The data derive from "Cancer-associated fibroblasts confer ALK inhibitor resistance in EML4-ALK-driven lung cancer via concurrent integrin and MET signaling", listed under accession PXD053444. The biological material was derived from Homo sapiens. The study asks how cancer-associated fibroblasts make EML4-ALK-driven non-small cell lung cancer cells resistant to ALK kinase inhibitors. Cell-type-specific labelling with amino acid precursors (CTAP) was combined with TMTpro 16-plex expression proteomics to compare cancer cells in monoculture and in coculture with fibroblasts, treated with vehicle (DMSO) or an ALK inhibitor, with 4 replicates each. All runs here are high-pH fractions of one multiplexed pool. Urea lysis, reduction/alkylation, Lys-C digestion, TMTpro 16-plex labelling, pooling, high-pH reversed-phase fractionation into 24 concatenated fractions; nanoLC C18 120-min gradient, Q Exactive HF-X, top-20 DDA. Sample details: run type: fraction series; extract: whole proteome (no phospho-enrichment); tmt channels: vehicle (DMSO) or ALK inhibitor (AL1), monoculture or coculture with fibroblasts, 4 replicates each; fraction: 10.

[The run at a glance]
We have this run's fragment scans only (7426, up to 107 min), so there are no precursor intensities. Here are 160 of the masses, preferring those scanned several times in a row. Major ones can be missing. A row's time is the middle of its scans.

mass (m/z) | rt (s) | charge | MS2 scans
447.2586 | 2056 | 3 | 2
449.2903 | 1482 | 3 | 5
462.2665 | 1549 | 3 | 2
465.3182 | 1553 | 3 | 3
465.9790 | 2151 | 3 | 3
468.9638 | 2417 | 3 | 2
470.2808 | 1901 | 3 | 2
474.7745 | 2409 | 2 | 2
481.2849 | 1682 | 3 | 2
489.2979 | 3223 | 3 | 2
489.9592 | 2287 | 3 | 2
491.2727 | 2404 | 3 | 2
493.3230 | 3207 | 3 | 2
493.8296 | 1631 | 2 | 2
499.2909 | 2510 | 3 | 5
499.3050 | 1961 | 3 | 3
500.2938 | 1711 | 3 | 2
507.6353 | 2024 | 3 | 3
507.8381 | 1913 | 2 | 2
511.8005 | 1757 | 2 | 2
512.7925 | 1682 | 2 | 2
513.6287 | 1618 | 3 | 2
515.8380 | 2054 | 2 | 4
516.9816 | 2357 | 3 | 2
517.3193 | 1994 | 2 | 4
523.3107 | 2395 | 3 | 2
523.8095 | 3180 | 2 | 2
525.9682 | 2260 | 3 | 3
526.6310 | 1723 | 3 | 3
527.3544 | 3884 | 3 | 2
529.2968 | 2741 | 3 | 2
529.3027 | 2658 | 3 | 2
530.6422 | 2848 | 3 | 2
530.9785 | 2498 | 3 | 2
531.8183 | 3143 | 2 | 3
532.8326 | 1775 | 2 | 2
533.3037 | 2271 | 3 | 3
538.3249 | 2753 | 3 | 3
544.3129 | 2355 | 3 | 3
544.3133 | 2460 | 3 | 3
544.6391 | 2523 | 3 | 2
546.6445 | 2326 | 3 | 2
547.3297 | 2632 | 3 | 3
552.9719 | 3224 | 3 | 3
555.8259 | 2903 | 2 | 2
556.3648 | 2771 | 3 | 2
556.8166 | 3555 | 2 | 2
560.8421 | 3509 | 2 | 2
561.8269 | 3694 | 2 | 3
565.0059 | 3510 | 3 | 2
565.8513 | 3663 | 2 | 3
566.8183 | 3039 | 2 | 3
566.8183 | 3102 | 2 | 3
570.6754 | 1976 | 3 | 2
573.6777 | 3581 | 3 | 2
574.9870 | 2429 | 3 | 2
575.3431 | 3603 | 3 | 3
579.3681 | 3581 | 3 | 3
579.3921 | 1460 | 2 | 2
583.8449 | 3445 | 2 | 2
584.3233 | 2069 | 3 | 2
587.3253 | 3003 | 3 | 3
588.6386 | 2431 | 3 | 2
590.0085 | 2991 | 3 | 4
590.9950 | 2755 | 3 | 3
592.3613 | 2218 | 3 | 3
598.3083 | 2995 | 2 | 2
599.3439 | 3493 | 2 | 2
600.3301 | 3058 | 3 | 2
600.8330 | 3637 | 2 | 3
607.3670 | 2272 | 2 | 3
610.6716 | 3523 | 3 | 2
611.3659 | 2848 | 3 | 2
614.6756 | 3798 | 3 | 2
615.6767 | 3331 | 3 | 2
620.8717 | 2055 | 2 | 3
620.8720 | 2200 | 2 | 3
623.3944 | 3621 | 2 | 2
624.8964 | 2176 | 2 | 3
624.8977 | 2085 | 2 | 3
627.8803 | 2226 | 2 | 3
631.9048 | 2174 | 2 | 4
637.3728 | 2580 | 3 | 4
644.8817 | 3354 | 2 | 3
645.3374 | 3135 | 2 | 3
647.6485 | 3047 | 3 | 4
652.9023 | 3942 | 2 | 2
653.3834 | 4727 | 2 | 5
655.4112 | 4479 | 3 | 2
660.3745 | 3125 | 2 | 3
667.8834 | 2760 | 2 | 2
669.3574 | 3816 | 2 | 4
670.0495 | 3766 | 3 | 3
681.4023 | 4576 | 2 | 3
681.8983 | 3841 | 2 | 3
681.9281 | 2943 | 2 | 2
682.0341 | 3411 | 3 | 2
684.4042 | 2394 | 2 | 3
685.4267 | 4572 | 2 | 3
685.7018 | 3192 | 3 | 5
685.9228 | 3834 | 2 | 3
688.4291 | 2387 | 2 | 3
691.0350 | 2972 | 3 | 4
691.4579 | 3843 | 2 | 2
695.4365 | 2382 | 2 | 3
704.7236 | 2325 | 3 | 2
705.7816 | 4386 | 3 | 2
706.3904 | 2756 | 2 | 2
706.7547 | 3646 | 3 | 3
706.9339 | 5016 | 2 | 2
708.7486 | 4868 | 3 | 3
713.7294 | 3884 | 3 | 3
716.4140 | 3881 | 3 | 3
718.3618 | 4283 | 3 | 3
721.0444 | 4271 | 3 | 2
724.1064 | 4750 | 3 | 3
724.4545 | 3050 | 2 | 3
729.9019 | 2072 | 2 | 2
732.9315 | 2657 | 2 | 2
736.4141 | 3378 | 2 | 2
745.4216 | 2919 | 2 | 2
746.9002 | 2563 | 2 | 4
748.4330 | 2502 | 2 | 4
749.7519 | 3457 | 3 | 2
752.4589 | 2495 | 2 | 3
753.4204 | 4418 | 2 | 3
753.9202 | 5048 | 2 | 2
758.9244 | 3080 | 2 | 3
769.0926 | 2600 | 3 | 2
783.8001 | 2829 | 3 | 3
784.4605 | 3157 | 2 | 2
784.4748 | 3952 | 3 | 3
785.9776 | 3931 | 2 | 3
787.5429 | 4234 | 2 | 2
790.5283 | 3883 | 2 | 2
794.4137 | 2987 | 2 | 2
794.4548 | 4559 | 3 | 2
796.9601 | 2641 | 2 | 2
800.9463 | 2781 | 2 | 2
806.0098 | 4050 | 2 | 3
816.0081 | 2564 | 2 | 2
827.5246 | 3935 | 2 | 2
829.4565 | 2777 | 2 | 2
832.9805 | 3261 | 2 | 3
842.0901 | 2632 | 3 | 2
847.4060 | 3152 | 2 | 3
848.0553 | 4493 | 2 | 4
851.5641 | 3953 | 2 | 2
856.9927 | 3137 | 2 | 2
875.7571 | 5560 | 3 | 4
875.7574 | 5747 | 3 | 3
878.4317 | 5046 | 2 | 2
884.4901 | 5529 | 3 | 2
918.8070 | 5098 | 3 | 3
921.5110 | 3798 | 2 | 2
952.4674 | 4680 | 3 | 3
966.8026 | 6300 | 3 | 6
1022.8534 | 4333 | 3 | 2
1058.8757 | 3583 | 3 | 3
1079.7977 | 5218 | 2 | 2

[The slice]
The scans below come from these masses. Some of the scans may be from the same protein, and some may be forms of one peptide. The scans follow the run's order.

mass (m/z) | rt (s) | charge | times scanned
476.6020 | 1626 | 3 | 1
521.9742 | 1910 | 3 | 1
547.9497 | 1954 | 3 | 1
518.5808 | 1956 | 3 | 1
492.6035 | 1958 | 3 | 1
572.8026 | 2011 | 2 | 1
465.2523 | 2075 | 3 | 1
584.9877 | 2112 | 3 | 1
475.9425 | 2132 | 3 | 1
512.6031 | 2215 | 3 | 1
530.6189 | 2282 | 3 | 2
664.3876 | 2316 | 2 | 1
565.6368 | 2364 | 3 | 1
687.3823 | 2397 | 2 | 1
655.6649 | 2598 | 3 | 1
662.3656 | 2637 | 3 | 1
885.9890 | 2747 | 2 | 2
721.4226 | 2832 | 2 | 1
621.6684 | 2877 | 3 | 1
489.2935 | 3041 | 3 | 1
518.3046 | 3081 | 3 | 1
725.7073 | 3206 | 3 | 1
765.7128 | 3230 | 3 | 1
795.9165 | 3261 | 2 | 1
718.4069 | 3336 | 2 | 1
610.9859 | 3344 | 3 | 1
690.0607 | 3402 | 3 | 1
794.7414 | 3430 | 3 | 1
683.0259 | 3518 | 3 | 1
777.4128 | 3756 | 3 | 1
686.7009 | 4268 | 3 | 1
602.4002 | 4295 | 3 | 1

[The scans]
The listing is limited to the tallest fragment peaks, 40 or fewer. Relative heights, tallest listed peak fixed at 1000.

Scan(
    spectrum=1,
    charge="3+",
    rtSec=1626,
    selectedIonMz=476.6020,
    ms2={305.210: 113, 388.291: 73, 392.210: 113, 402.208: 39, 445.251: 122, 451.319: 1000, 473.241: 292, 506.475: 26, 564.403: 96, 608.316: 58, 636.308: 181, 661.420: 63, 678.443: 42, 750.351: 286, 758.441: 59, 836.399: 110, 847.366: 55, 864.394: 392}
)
Rank 1: SRASAYNNLK(+304.21)
Est. probability: 0.99
Protein: V-type proton ATPase subunit C 1 (ATP6V1C1, P21283)
What each peak is:
m/z 451.319: y1
m/z 564.403: y2
m/z 678.443: y3
m/z 402.208: b4
m/z 473.241: b5
m/z 636.308: b6
m/z 750.351: b7
m/z 864.394: b8
m/z 661.420: y3-NH3
m/z 847.366: b8-NH3
m/z 445.251: a5
m/z 608.316: a6
m/z 836.399: a8

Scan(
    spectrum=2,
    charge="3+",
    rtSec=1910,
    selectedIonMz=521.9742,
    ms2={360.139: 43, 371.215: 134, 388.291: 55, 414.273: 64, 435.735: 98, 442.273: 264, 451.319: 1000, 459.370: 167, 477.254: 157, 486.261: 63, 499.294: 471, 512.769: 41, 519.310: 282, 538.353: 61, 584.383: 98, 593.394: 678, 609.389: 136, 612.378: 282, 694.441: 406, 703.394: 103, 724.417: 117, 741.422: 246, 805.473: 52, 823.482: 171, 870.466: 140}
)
Rank 1: (+304.21)-HGLEETAAK(+304.21)
Est. probability: 0.90
Protein: Estradiol 17-beta-dehydrogenase 11 (HSD17B11, Q8NBQ5)
What each peak is:
m/z 451.319: y1
m/z 593.394: y3
m/z 694.441: y4
m/z 823.482: y5
m/z 442.273: b1
m/z 499.294: b2
m/z 612.378: b3
m/z 741.422: b4
m/z 371.215: b4++
m/z 870.466: b5
m/z 435.735: b5++
m/z 486.261: b6++
m/z 805.473: y5-H2O
m/z 477.254: b6-H2O++
m/z 512.769: b7-H2O++
m/z 584.383: a3
m/z 360.139: internal-EET

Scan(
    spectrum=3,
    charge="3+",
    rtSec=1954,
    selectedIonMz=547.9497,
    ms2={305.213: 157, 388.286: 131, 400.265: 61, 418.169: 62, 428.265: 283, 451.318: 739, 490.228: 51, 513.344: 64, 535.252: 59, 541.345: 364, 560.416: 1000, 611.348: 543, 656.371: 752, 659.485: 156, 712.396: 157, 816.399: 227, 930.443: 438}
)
Rank 1: RGTILDC(+57.02)NTC(+57.02)K(+304.21)
Est. probability: 0.99
Protein: Integrin alpha-1 (ITGA1, P56199)
What each peak is:
m/z 451.318: y1
m/z 611.348: y2
m/z 712.396: y3
m/z 428.265: b4
m/z 541.345: b5
m/z 656.371: b6
m/z 816.399: b7
m/z 930.443: b8
m/z 400.265: a4
m/z 305.213: whole tag

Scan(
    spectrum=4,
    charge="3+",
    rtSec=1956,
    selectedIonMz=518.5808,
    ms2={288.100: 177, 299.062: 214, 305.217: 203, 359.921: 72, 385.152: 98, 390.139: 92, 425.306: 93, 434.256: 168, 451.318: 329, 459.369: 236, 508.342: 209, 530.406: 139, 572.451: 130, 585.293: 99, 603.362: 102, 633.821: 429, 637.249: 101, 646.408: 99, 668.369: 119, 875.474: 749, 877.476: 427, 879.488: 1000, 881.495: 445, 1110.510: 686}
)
Rank 1: (+42.01)-MNPNC(+57.02)ARC(+57.02)GK(+304.21)
Est. probability: 0.99
Protein: LIM and SH3 domain protein 1 (LASP1, Q14847)
What each peak is:
m/z 451.318: y1
m/z 508.342: y2
m/z 668.369: y3
m/z 585.293: y7++
m/z 633.821: y8++
m/z 288.100: b2
m/z 385.152: b3

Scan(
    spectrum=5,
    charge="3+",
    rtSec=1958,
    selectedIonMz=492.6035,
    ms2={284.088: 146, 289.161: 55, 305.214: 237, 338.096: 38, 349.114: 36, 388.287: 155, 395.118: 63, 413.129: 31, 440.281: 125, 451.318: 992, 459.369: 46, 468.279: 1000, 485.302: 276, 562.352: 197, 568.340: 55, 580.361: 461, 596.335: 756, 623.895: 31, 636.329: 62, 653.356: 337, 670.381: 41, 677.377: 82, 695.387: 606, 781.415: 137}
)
Rank 1: (+304.21)-YQGQDEK(+304.21)
Est. probability: 0.99
Protein: Torsin-1A-interacting protein 1 (TOR1AIP1, Q5JTV8)
What each peak is:
m/z 451.318: y1
m/z 580.361: y2
m/z 695.387: y3
m/z 468.279: b1
m/z 596.335: b2
m/z 653.356: b3
m/z 781.415: b4
m/z 562.352: y2-H2O
m/z 677.377: y3-H2O
m/z 636.329: b3-NH3
m/z 440.281: a1
m/z 568.340: a2
m/z 305.214: whole tag

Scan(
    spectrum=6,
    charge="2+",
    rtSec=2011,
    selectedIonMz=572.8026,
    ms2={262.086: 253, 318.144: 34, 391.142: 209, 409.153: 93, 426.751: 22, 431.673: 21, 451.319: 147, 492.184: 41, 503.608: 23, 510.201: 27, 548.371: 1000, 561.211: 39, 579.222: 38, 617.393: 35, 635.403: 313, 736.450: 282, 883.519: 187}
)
Rank 1: C(+57.02)TFTSPK(+304.21)
Est. probability: 0.99
Protein: Protein wntless homolog (WLS, Q5T9L3)
What each peak is:
m/z 451.319: y1
m/z 548.371: y2
m/z 635.403: y3
m/z 736.450: y4
m/z 883.519: y5
m/z 262.086: b2
m/z 409.153: b3
m/z 510.201: b4
m/z 617.393: y3-H2O
m/z 391.142: b3-H2O
m/z 492.184: b4-H2O
m/z 579.222: b5-H2O

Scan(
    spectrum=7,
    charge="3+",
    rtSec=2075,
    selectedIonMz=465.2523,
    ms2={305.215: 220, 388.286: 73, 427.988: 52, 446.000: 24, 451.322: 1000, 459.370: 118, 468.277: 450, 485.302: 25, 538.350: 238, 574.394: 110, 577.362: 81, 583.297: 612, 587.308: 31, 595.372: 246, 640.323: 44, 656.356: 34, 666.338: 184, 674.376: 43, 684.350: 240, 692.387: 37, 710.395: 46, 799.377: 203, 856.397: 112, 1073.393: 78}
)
Rank 1: (+304.21)-YDTDGSK(+304.21)
Est. probability: 0.99
Protein: Actin-related protein 3 (ACTR3, P61158)
What each peak is:
m/z 451.322: y1
m/z 538.350: y2
m/z 595.372: y3
m/z 710.395: y4
m/z 468.277: b1
m/z 583.297: b2
m/z 684.350: b3
m/z 799.377: b4
m/z 856.397: b5
m/z 577.362: y3-H2O
m/z 692.387: y4-H2O
m/z 666.338: b3-H2O
m/z 656.356: a3
m/z 305.215: whole tag

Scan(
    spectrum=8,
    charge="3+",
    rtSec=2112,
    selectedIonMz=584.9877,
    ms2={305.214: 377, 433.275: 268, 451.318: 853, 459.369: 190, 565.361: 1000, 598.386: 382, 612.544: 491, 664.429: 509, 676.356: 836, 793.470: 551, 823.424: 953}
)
Rank 1: (+304.21)-QQDFHEVNK(+304.21)
Est. probability: 0.99
Protein: Sciellin (SCEL, O95171)
What each peak is:
m/z 451.318: y1
m/z 565.361: y2
m/z 664.429: y3
m/z 793.470: y4
m/z 433.275: b1
m/z 676.356: b3
m/z 823.424: b4
m/z 305.214: whole tag

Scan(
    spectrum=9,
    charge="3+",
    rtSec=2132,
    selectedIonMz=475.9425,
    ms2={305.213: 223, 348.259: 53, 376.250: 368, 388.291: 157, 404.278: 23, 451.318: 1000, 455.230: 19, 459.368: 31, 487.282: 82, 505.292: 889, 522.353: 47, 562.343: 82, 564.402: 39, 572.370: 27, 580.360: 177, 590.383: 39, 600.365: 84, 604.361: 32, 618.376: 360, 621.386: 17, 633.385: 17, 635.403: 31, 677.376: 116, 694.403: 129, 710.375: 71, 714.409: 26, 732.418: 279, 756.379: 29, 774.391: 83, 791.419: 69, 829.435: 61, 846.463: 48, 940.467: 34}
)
Rank 1: (+304.21)-AELNNEK(+304.21)
Est. probability: 0.99
Protein: AP-2 complex subunit beta (AP2B1, P63010)
What each peak is:
m/z 451.318: y1
m/z 580.360: y2
m/z 694.403: y3
m/z 376.250: b1
m/z 505.292: b2
m/z 618.376: b3
m/z 732.418: b4
m/z 846.463: b5
m/z 677.376: y3-NH3
m/z 791.419: y4-NH3
m/z 487.282: b2-H2O
m/z 600.365: b3-H2O
m/z 714.409: b4-H2O
m/z 829.435: b5-NH3
m/z 348.259: a1
m/z 590.383: a3
m/z 305.213: whole tag

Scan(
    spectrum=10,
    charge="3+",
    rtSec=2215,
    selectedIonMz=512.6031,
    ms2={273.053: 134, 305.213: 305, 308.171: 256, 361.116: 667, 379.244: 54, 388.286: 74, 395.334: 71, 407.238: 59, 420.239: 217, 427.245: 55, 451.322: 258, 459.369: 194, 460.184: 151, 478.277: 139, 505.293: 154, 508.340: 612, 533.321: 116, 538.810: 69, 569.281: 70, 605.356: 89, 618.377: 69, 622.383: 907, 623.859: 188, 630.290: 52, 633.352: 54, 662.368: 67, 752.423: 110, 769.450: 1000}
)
Rank 1: C(+57.02)EAVIGHFNGK(+304.21)
Est. probability: 0.99
Protein: RNA-binding motif, single-stranded-interacting protein 1 (RBMS1, P29558)
What each peak is:
m/z 451.322: y1
m/z 508.340: y2
m/z 622.383: y3
m/z 769.450: y4
m/z 538.810: y7++
m/z 623.859: y9++
m/z 361.116: b3
m/z 460.184: b4
m/z 630.290: b6
m/z 605.356: y3-NH3
m/z 752.423: y4-NH3
m/z 308.171: internal-IGH
m/z 407.238: internal-VIGH
m/z 305.213: whole tag

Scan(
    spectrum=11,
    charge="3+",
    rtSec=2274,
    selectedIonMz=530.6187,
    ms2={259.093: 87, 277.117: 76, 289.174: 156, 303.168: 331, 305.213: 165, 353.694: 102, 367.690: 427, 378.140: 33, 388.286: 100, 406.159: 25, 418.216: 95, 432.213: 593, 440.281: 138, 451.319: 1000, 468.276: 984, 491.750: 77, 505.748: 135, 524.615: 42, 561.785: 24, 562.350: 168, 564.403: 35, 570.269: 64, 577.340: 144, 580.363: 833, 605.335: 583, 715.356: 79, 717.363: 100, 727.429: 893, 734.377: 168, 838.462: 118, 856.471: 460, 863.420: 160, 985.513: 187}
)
Rank 1: (+304.21)-YHEEFEK(+304.21)
Est. probability: 0.99
Protein: LIM and SH3 domain protein 1 (LASP1, Q14847)
What each peak is:
m/z 451.319: y1
m/z 580.363: y2
m/z 727.429: y3
m/z 856.471: y4
m/z 985.513: y5
m/z 561.785: y6++
m/z 468.276: b1
m/z 605.335: b2
m/z 303.168: b2++
m/z 734.377: b3
m/z 367.690: b3++
m/z 863.420: b4
m/z 432.213: b4++
m/z 505.748: b5++
m/z 570.269: b6++
m/z 562.350: y2-H2O
m/z 838.462: y4-H2O
m/z 440.281: a1
m/z 577.340: a2
m/z 524.615: precursor-H2O+++
m/z 259.093: internal-EE
m/z 277.117: internal-EF
m/z 406.159: internal-EEF
m/z 305.213: whole tag

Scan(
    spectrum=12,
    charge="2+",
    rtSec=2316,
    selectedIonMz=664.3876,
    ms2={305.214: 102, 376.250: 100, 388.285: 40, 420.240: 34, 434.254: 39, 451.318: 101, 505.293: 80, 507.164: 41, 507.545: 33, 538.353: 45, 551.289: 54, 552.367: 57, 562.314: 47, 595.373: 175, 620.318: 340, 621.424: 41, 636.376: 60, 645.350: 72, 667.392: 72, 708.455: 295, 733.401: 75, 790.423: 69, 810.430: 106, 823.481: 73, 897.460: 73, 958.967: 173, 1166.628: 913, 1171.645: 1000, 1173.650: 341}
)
Rank 1: (+304.21)-AEDLGSK(+304.21)
Est. probability: 0.99
Protein: Focadhesin (FOCAD, Q5VW36)
What each peak is:
m/z 451.318: y1
m/z 538.353: y2
m/z 595.373: y3
m/z 708.455: y4
m/z 823.481: y5
m/z 376.250: b1
m/z 505.293: b2
m/z 620.318: b3
m/z 733.401: b4
m/z 790.423: b5
m/z 305.214: whole tag

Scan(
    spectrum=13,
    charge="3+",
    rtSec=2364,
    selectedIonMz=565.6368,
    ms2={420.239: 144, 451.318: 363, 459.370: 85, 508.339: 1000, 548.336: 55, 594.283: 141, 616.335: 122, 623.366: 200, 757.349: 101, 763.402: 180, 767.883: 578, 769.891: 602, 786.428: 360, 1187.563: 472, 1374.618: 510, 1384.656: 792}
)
Rank 1: (+304.21)-DRGFEYDGK(+304.21)
Est. probability: 0.99
Protein: Neurolysin, mitochondrial (NLN, Q9BYT8)
What each peak is:
m/z 451.318: y1
m/z 508.339: y2
m/z 623.366: y3
m/z 786.428: y4
m/z 420.239: b1
m/z 1187.563: b7
m/z 594.283: b7++
m/z 616.335: b3-NH3
m/z 763.402: b4-NH3

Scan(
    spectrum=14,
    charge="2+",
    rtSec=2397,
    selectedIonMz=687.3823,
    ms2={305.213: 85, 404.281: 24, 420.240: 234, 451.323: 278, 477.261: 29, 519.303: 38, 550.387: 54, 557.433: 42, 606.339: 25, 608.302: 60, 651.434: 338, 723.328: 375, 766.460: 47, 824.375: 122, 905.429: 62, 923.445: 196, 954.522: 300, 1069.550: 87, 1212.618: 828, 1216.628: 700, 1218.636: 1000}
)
Rank 1: (+304.21)-DGMDTVK(+304.21)
Est. probability: 0.99
Protein: E3 SUMO-protein ligase RanBP2 (RANBP2, P49792)
What each peak is:
m/z 451.323: y1
m/z 550.387: y2
m/z 651.434: y3
m/z 766.460: y4
m/z 954.522: y6
m/z 420.240: b1
m/z 477.261: b2
m/z 608.302: b3
m/z 723.328: b4
m/z 824.375: b5
m/z 923.445: b6
m/z 905.429: b6-H2O
m/z 305.213: whole tag

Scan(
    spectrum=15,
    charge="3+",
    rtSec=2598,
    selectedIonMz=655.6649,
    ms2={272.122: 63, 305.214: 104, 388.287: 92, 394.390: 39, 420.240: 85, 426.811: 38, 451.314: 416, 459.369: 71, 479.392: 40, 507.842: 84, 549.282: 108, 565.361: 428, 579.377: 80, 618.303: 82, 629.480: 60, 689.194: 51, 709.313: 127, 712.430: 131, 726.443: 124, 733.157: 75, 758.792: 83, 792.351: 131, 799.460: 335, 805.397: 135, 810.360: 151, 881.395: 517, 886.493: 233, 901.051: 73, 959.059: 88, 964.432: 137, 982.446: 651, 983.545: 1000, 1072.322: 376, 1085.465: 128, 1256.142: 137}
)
Rank 1: (+304.21)-DEC(+57.02)TATPSSFNK(+304.21)
Est. probability: 0.99
Protein: Dystonin (DST, Q03001)
What each peak is:
m/z 451.314: y1
m/z 565.361: y2
m/z 712.430: y3
m/z 799.460: y4
m/z 886.493: y5
m/z 983.545: y6
m/z 420.240: b1
m/z 549.282: b2
m/z 709.313: b3
m/z 810.360: b4
m/z 881.395: b5
m/z 982.446: b6
m/z 792.351: b4-H2O
m/z 964.432: b6-H2O
m/z 272.122: internal-PSS
m/z 305.214: whole tag

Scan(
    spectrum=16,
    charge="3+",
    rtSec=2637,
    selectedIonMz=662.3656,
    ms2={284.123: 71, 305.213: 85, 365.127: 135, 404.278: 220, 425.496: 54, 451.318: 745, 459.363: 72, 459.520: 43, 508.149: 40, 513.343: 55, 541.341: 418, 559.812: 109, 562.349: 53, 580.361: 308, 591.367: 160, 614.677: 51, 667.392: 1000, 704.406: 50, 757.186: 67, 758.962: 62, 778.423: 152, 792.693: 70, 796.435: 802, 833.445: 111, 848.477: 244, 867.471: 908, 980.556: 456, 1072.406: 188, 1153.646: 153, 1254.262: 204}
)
Rank 1: (+304.21)-VHYETALAESEK(+304.21)
Est. probability: 0.99
Protein: Dystonin (DST, Q03001)
What each peak is:
m/z 451.318: y1
m/z 580.361: y2
m/z 667.392: y3
m/z 796.435: y4
m/z 867.471: y5
m/z 980.556: y6
m/z 404.278: b1
m/z 541.341: b2
m/z 704.406: b3
m/z 833.445: b4
m/z 559.812: b7++
m/z 562.349: y2-H2O
m/z 778.423: y4-H2O
m/z 513.343: a2
m/z 305.213: whole tag

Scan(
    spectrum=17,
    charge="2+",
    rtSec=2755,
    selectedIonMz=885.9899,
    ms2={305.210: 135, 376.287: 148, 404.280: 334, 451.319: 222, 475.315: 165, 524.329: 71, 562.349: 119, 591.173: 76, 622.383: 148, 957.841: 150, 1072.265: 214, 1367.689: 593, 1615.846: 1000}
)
Rank 1: (+304.21)-VASLEESEGNK(+304.21)
Est. probability: 0.99
Protein: Cytoskeleton-associated protein 4 (CKAP4, Q07065)
What each peak is:
m/z 451.319: y1
m/z 622.383: y3
m/z 1367.689: y10
m/z 404.280: b1
m/z 475.315: b2
m/z 562.349: b3
m/z 376.287: a1
m/z 305.210: whole tag

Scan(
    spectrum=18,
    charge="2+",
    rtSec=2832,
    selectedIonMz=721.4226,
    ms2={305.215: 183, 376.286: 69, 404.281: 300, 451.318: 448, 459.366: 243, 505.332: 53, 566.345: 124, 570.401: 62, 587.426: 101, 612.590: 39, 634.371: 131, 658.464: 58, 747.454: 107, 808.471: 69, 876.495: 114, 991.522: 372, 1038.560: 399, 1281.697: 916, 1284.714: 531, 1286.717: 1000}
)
Rank 1: (+304.21)-VTELEDK(+304.21)
Est. probability: 0.99
Protein: Exosome complex component 10 (EXOSC10, Q01780)
What each peak is:
m/z 451.318: y1
m/z 566.345: y2
m/z 808.471: y4
m/z 1038.560: y6
m/z 404.281: b1
m/z 505.332: b2
m/z 634.371: b3
m/z 747.454: b4
m/z 876.495: b5
m/z 991.522: b6
m/z 376.286: a1
m/z 305.215: whole tag

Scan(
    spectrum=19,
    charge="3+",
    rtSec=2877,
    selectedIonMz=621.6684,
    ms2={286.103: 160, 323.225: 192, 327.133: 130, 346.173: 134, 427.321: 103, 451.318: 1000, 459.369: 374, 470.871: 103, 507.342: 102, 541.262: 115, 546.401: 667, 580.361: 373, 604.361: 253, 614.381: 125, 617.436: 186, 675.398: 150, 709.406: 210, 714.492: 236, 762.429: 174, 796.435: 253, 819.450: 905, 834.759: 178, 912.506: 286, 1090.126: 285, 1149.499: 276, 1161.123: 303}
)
Rank 1: (+304.21)-VEAASGFTSEEK(+304.21)
Est. probability: 0.99
Protein: Ubiquitin carboxyl-terminal hydrolase CYLD (CYLD, Q9NQC7)
What each peak is:
m/z 451.318: y1
m/z 580.361: y2
m/z 709.406: y3
m/z 796.435: y4
m/z 604.361: b3
m/z 675.398: b4
m/z 762.429: b5
m/z 819.450: b6

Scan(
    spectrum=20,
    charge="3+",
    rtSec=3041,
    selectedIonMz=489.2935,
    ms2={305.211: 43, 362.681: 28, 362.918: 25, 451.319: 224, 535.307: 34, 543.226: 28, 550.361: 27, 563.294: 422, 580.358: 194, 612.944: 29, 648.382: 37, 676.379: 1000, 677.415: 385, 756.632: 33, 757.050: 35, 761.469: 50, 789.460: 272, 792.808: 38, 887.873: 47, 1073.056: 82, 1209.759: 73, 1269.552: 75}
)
Rank 1: (+304.21)-EELIPEK(+304.21)
Est. probability: 0.85
Other contenders: something unlisted (prob. 0.15)
Protein: N-alpha-acetyltransferase 15, NatA auxiliary subunit (NAA15, Q9BXJ9) (or a close relative)
What each peak is:
m/z 451.319: y1
m/z 580.358: y2
m/z 677.415: y3
m/z 563.294: b2
m/z 676.379: b3
m/z 789.460: b4
m/z 535.307: a2
m/z 648.382: a3
m/z 761.469: a4
m/z 305.211: whole tag

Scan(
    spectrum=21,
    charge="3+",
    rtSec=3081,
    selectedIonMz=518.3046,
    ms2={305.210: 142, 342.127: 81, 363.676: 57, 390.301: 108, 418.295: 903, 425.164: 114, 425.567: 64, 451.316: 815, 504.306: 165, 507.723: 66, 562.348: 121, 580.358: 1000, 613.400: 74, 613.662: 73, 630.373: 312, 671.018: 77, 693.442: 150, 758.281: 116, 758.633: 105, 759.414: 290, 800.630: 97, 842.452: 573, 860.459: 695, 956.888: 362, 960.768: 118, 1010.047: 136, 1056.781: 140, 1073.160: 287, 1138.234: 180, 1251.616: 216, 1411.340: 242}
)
Rank 1: (+304.21)-IPDETLEK(+304.21)
Est. probability: 0.99
Protein: Complex I assembly factor ACAD9, mitochondrial (ACAD9, Q9H845)
What each peak is:
m/z 451.316: y1
m/z 580.358: y2
m/z 693.442: y3
m/z 418.295: b1
m/z 630.373: b3
m/z 759.414: b4
m/z 860.459: b5
m/z 562.348: y2-H2O
m/z 842.452: b5-H2O
m/z 390.301: a1
m/z 342.127: internal-PDE
m/z 305.210: whole tag

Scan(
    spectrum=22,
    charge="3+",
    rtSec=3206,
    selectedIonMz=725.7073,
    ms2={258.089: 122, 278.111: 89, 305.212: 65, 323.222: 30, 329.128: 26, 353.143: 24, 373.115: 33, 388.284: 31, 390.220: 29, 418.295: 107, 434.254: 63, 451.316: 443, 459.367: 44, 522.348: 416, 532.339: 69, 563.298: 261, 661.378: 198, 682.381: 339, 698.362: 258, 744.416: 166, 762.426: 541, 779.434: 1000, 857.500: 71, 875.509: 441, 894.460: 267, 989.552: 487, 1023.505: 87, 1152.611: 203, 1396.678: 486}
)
Rank 1: (+304.21)-INETINYEDPC(+57.02)AK(+304.21)
Est. probability: 0.90
Protein: Ran-binding protein 6 (RANBP6, O60518)
What each peak is:
m/z 451.316: y1
m/z 522.348: y2
m/z 682.381: y3
m/z 779.434: y4
m/z 390.220: y4++
m/z 894.460: y5
m/z 1023.505: y6
m/z 418.295: b1
m/z 532.339: b2
m/z 661.378: b3
m/z 762.426: b4
m/z 875.509: b5
m/z 989.552: b6
m/z 1152.611: b7
m/z 1396.678: b9
m/z 744.416: b4-H2O
m/z 857.500: b5-H2O
m/z 258.089: internal-PC(+57.02)
m/z 278.111: internal-NY
m/z 329.128: internal-PC(+57.02)A
m/z 373.115: internal-DPC(+57.02)
m/z 305.212: whole tag

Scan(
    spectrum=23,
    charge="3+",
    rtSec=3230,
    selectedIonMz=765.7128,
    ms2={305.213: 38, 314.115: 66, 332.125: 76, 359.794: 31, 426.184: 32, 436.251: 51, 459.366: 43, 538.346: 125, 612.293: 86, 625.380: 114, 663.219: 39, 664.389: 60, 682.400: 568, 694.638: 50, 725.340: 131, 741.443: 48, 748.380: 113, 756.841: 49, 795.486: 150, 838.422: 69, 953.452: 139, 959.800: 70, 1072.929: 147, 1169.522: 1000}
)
Rank 1: (+304.21)-MSDSLDTDPSM(+15.99)LGSSK(+304.21)
Est. probability: 0.98
Protein: Ras-related protein Rab-3B (RAB3B, P20337)
What each peak is:
m/z 538.346: y2
m/z 625.380: y3
m/z 682.400: y4
m/z 795.486: y5
m/z 436.251: b1
m/z 725.340: b4
m/z 838.422: b5
m/z 953.452: b6
m/z 1169.522: b8
m/z 664.389: y4-H2O
m/z 314.115: internal-PSM(+15.99)-H2O
m/z 332.125: internal-PSM(+15.99)
m/z 305.213: whole tag

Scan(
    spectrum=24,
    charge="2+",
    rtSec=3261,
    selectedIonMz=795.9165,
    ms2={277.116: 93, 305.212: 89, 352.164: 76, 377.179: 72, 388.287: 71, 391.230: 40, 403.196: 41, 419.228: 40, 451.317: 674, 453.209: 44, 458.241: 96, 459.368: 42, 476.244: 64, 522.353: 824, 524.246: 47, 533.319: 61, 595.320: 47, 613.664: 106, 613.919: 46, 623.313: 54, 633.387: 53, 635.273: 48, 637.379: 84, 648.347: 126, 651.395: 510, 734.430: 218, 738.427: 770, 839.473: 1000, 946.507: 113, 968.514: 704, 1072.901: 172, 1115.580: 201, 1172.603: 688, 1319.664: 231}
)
Rank 1: TAVFGFETSEAK(+304.21)
Est. probability: 0.99
Protein: Major vault protein (MVP, Q14764)
What each peak is:
m/z 451.317: y1
m/z 522.353: y2
m/z 651.395: y3
m/z 738.427: y4
m/z 839.473: y5
m/z 968.514: y6
m/z 1115.580: y7
m/z 1172.603: y8
m/z 1319.664: y9
m/z 419.228: b4
m/z 476.244: b5
m/z 623.313: b6
m/z 633.387: y3-H2O
m/z 458.241: b5-H2O
m/z 391.230: a4
m/z 595.320: a6
m/z 277.116: internal-FE
m/z 352.164: internal-FGF
m/z 305.212: whole tag

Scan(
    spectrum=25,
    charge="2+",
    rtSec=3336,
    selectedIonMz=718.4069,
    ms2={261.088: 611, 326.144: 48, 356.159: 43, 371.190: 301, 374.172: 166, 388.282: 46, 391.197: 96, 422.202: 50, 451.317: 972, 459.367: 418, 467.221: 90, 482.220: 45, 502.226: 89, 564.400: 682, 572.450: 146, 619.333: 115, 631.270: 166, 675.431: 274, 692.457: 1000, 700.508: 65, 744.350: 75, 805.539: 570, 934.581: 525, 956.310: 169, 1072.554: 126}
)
Rank 1: MELQEIQLK(+304.21)
Est. probability: 0.50
Other contenders: MEIQEIQLK(+304.21) (prob. 0.50)
Protein: Isoform 2 of Tropomyosin alpha-3 chain (TPM3, P06753-2) (or a close relative)
What each peak is (best match):
m/z 451.317: y1
m/z 564.400: y2
m/z 692.457: y3
m/z 805.539: y4
m/z 934.581: y5
m/z 261.088: b2
m/z 374.172: b3
m/z 502.226: b4
m/z 631.270: b5
m/z 744.350: b6
m/z 675.431: y3-NH3
m/z 356.159: b3-H2O
m/z 371.190: internal-ELQ

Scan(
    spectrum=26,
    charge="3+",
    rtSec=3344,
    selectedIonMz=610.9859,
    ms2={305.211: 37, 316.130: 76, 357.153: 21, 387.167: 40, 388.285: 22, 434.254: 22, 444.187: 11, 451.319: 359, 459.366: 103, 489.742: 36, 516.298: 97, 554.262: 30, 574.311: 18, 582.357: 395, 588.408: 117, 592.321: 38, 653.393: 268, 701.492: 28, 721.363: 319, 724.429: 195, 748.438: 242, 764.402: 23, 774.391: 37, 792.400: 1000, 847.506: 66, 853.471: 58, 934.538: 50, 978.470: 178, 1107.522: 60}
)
Rank 1: (+304.21)-EGTEAWEAAMK(+304.21)
Est. probability: 0.99
Protein: Cytoplasmic dynein 1 heavy chain 1 (DYNC1H1, Q14204)
What each peak is:
m/z 451.319: y1
m/z 582.357: y2
m/z 653.393: y3
m/z 724.429: y4
m/z 853.471: y5
m/z 434.254: b1
m/z 592.321: b3
m/z 721.363: b4
m/z 792.400: b5
m/z 978.470: b6
m/z 1107.522: b7
m/z 574.311: b3-H2O
m/z 774.391: b5-H2O
m/z 764.402: a5
m/z 387.167: internal-EAW
m/z 305.211: whole tag

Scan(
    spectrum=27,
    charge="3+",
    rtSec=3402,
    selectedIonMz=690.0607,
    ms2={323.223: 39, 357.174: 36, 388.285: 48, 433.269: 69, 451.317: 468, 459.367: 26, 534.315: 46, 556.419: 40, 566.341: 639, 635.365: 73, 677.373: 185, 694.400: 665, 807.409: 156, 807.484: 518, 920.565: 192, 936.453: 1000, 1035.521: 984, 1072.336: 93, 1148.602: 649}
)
Rank 1: (+304.21)-QTTGDEVLIIQDK(+304.21)
Est. probability: 0.99
Protein: Dystonin (DST, Q03001)
What each peak is:
m/z 451.317: y1
m/z 566.341: y2
m/z 694.400: y3
m/z 807.484: y4
m/z 920.565: y5
m/z 433.269: b1
m/z 534.315: b2
m/z 635.365: b3
m/z 807.409: b5
m/z 936.453: b6
m/z 1035.521: b7
m/z 1148.602: b8
m/z 677.373: y3-NH3
m/z 357.174: internal-IQD

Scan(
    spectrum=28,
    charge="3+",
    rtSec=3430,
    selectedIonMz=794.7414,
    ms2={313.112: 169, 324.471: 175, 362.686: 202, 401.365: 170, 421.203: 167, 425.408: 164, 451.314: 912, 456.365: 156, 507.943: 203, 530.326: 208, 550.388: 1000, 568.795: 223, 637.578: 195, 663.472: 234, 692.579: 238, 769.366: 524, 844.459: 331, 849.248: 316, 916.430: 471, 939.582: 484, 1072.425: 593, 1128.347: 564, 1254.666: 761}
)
Rank 1: (+304.21)-EGYDFHSSSEFEIVK(+304.21)
Est. probability: 0.90
Protein: Alpha-centractin (ACTR1A, P61163)
What each peak is:
m/z 451.314: y1
m/z 550.388: y2
m/z 663.472: y3
m/z 939.582: y5
m/z 769.366: b4
m/z 916.430: b5

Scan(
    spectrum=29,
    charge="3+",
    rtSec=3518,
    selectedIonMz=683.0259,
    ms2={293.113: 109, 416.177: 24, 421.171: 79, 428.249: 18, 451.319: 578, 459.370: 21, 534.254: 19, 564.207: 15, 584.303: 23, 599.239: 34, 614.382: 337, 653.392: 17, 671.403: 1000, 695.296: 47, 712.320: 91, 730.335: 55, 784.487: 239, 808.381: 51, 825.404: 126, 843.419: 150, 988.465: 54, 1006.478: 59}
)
Rank 1: TANEGGSLLYEQLGYK(+304.21)
Est. probability: 0.99
Protein: Sodium-coupled neutral amino acid symporter 2 (SLC38A2, Q96QD8)
What each peak is:
m/z 451.319: y1
m/z 614.382: y2
m/z 671.403: y3
m/z 784.487: y4
m/z 416.177: b4
m/z 730.335: b8
m/z 843.419: b9
m/z 1006.478: b10
m/z 653.392: y3-H2O
m/z 599.239: b7-H2O
m/z 712.320: b8-H2O
m/z 825.404: b9-H2O
m/z 988.465: b10-H2O
m/z 293.113: internal-YE
m/z 421.171: internal-YEQ
m/z 534.254: internal-LYEQ

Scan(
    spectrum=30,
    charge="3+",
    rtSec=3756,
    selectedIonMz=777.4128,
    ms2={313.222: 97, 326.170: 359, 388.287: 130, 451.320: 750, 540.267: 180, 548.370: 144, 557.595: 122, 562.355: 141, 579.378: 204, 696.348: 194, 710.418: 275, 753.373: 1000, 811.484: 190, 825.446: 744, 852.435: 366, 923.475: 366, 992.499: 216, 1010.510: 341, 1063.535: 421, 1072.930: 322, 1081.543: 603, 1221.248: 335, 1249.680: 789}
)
Rank 1: (+304.21)-FDEGVASAPEVVDMQK(+304.21)
Est. probability: 0.99
Protein: Activating signal cointegrator 1 complex subunit 2 (ASCC2, Q9H1I8)
What each peak is:
m/z 451.320: y1
m/z 579.378: y2
m/z 710.418: y3
m/z 825.446: y4
m/z 1249.680: y8
m/z 696.348: b3
m/z 753.373: b4
m/z 852.435: b5
m/z 923.475: b6
m/z 1010.510: b7
m/z 1081.543: b8
m/z 562.355: y2-NH3
m/z 992.499: b7-H2O
m/z 1063.535: b8-H2O
m/z 326.170: internal-PEV
m/z 540.267: internal-PEVVD

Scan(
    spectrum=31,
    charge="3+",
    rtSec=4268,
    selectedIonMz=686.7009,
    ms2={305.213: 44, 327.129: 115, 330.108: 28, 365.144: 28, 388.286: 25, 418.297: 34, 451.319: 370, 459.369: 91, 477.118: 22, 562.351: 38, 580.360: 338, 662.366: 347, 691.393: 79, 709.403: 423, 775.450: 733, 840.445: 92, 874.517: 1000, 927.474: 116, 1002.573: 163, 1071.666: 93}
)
Rank 1: (+304.21)-LEDLVQESMEEK(+304.21)
Est. probability: 0.99
Protein: Dystonin (DST, Q03001)
What each peak is:
m/z 451.319: y1
m/z 580.360: y2
m/z 709.403: y3
m/z 840.445: y4
m/z 927.474: y5
m/z 418.297: b1
m/z 662.366: b3
m/z 775.450: b4
m/z 874.517: b5
m/z 1002.573: b6
m/z 562.351: y2-H2O
m/z 691.393: y3-H2O
m/z 305.213: whole tag

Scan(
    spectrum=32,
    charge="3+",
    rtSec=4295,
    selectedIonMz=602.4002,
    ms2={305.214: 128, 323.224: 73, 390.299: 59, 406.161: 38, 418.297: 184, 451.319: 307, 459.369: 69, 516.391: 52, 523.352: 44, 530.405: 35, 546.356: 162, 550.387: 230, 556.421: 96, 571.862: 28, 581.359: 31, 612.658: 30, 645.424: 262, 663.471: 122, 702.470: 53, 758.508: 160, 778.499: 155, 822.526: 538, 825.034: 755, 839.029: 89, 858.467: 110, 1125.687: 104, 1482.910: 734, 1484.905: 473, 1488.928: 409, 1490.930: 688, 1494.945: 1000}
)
Rank 1: (+304.21)-LQVLLRDIVK(+304.21)
Est. probability: 0.99
Protein: Cytoplasmic dynein 1 heavy chain 1 (DYNC1H1, Q14204)
What each peak is:
m/z 451.319: y1
m/z 550.387: y2
m/z 663.471: y3
m/z 778.499: y4
m/z 418.297: b1
m/z 546.356: b2
m/z 645.424: b3
m/z 758.508: b4
m/z 571.862: b7++
m/z 1125.687: b7-NH3
m/z 390.299: a1
m/z 305.214: whole tag

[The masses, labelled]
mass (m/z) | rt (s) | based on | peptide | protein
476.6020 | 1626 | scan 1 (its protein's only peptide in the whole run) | SRASAYNNLK(+304.21) | ATP6V1C1 (rests on one peptide)
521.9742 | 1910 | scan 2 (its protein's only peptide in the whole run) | (+304.21)-HGLEETAAK(+304.21) | HSD17B11 (rests on one peptide)
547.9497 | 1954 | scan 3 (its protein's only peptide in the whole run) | RGTILDC(+57.02)NTC(+57.02)K(+304.21) | ITGA1 (rests on one peptide)
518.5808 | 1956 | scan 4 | (+42.01)-MNPNC(+57.02)ARC(+57.02)GK(+304.21) | LASP1
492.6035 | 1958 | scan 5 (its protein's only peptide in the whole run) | (+304.21)-YQGQDEK(+304.21) | TOR1AIP1 (rests on one peptide)
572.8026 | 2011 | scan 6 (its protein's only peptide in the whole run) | C(+57.02)TFTSPK(+304.21) | WLS (rests on one peptide)
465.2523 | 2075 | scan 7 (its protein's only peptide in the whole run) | (+304.21)-YDTDGSK(+304.21) | ACTR3 (rests on one peptide)
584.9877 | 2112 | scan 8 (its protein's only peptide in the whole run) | (+304.21)-QQDFHEVNK(+304.21) | SCEL (rests on one peptide)
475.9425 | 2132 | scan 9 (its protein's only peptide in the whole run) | (+304.21)-AELNNEK(+304.21) | AP2B1 (rests on one peptide)
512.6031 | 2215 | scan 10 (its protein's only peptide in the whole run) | C(+57.02)EAVIGHFNGK(+304.21) | RBMS1 (rests on one peptide)
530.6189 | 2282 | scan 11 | (+304.21)-YHEEFEK(+304.21) | LASP1
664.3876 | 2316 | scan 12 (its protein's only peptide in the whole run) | (+304.21)-AEDLGSK(+304.21) | FOCAD (rests on one peptide)
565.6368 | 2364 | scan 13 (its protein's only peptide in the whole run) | (+304.21)-DRGFEYDGK(+304.21) | NLN (rests on one peptide)
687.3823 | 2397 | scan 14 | (+304.21)-DGMDTVK(+304.21) | RANBP2
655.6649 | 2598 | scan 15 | (+304.21)-DEC(+57.02)TATPSSFNK(+304.21) | DST
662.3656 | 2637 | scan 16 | (+304.21)-VHYETALAESEK(+304.21) | DST
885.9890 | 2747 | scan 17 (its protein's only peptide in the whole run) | (+304.21)-VASLEESEGNK(+304.21) | CKAP4 (rests on one peptide)
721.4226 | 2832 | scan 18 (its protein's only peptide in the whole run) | (+304.21)-VTELEDK(+304.21) | EXOSC10 (rests on one peptide)
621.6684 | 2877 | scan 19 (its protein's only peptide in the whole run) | (+304.21)-VEAASGFTSEEK(+304.21) | CYLD (rests on one peptide)
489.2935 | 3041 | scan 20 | (+304.21)-EELIPEK(+304.21) | NAA15 (or a close relative)
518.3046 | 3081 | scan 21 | (+304.21)-IPDETLEK(+304.21) | ACAD9
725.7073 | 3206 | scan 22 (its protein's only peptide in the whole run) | (+304.21)-INETINYEDPC(+57.02)AK(+304.21) | RANBP6 (rests on one peptide)
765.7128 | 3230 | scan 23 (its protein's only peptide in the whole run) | (+304.21)-MSDSLDTDPSM(+15.99)LGSSK(+304.21) | RAB3B (rests on one peptide)
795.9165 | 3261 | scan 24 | TAVFGFETSEAK(+304.21) | MVP
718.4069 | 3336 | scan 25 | MELQEIQLK(+304.21) (I or L uncertain) | TPM3 (or a close relative)
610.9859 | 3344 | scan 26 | (+304.21)-EGTEAWEAAMK(+304.21) | DYNC1H1
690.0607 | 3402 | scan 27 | (+304.21)-QTTGDEVLIIQDK(+304.21) | DST
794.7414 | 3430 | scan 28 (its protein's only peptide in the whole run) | (+304.21)-EGYDFHSSSEFEIVK(+304.21) | ACTR1A (rests on one peptide)
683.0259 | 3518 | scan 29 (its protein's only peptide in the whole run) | TANEGGSLLYEQLGYK(+304.21) | SLC38A2 (rests on one peptide)
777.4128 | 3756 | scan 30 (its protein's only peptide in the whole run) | (+304.21)-FDEGVASAPEVVDMQK(+304.21) | ASCC2 (rests on one peptide)
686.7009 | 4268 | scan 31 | (+304.21)-LEDLVQESMEEK(+304.21) | DST
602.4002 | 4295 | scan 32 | (+304.21)-LQVLLRDIVK(+304.21) | DYNC1H1

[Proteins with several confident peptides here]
- Scans 4 and 11: 2 peptides of LIM and SH3 domain protein 1 (LASP1, Q14847). These scans cover residues 1-10 and 122-128 of its 261 residues.
- Scans 15, 16, 27 and 31: 4 peptides of Dystonin (DST, Q03001). These scans cover residues 843-854, 2059-2070, 3902-3913 and 5680-5692 of its 7570 residues.
- Scans 26 and 32: 2 peptides of Cytoplasmic dynein 1 heavy chain 1 (DYNC1H1, Q14204). These scans cover residues 430-439 and 541-551 of its 4646 residues.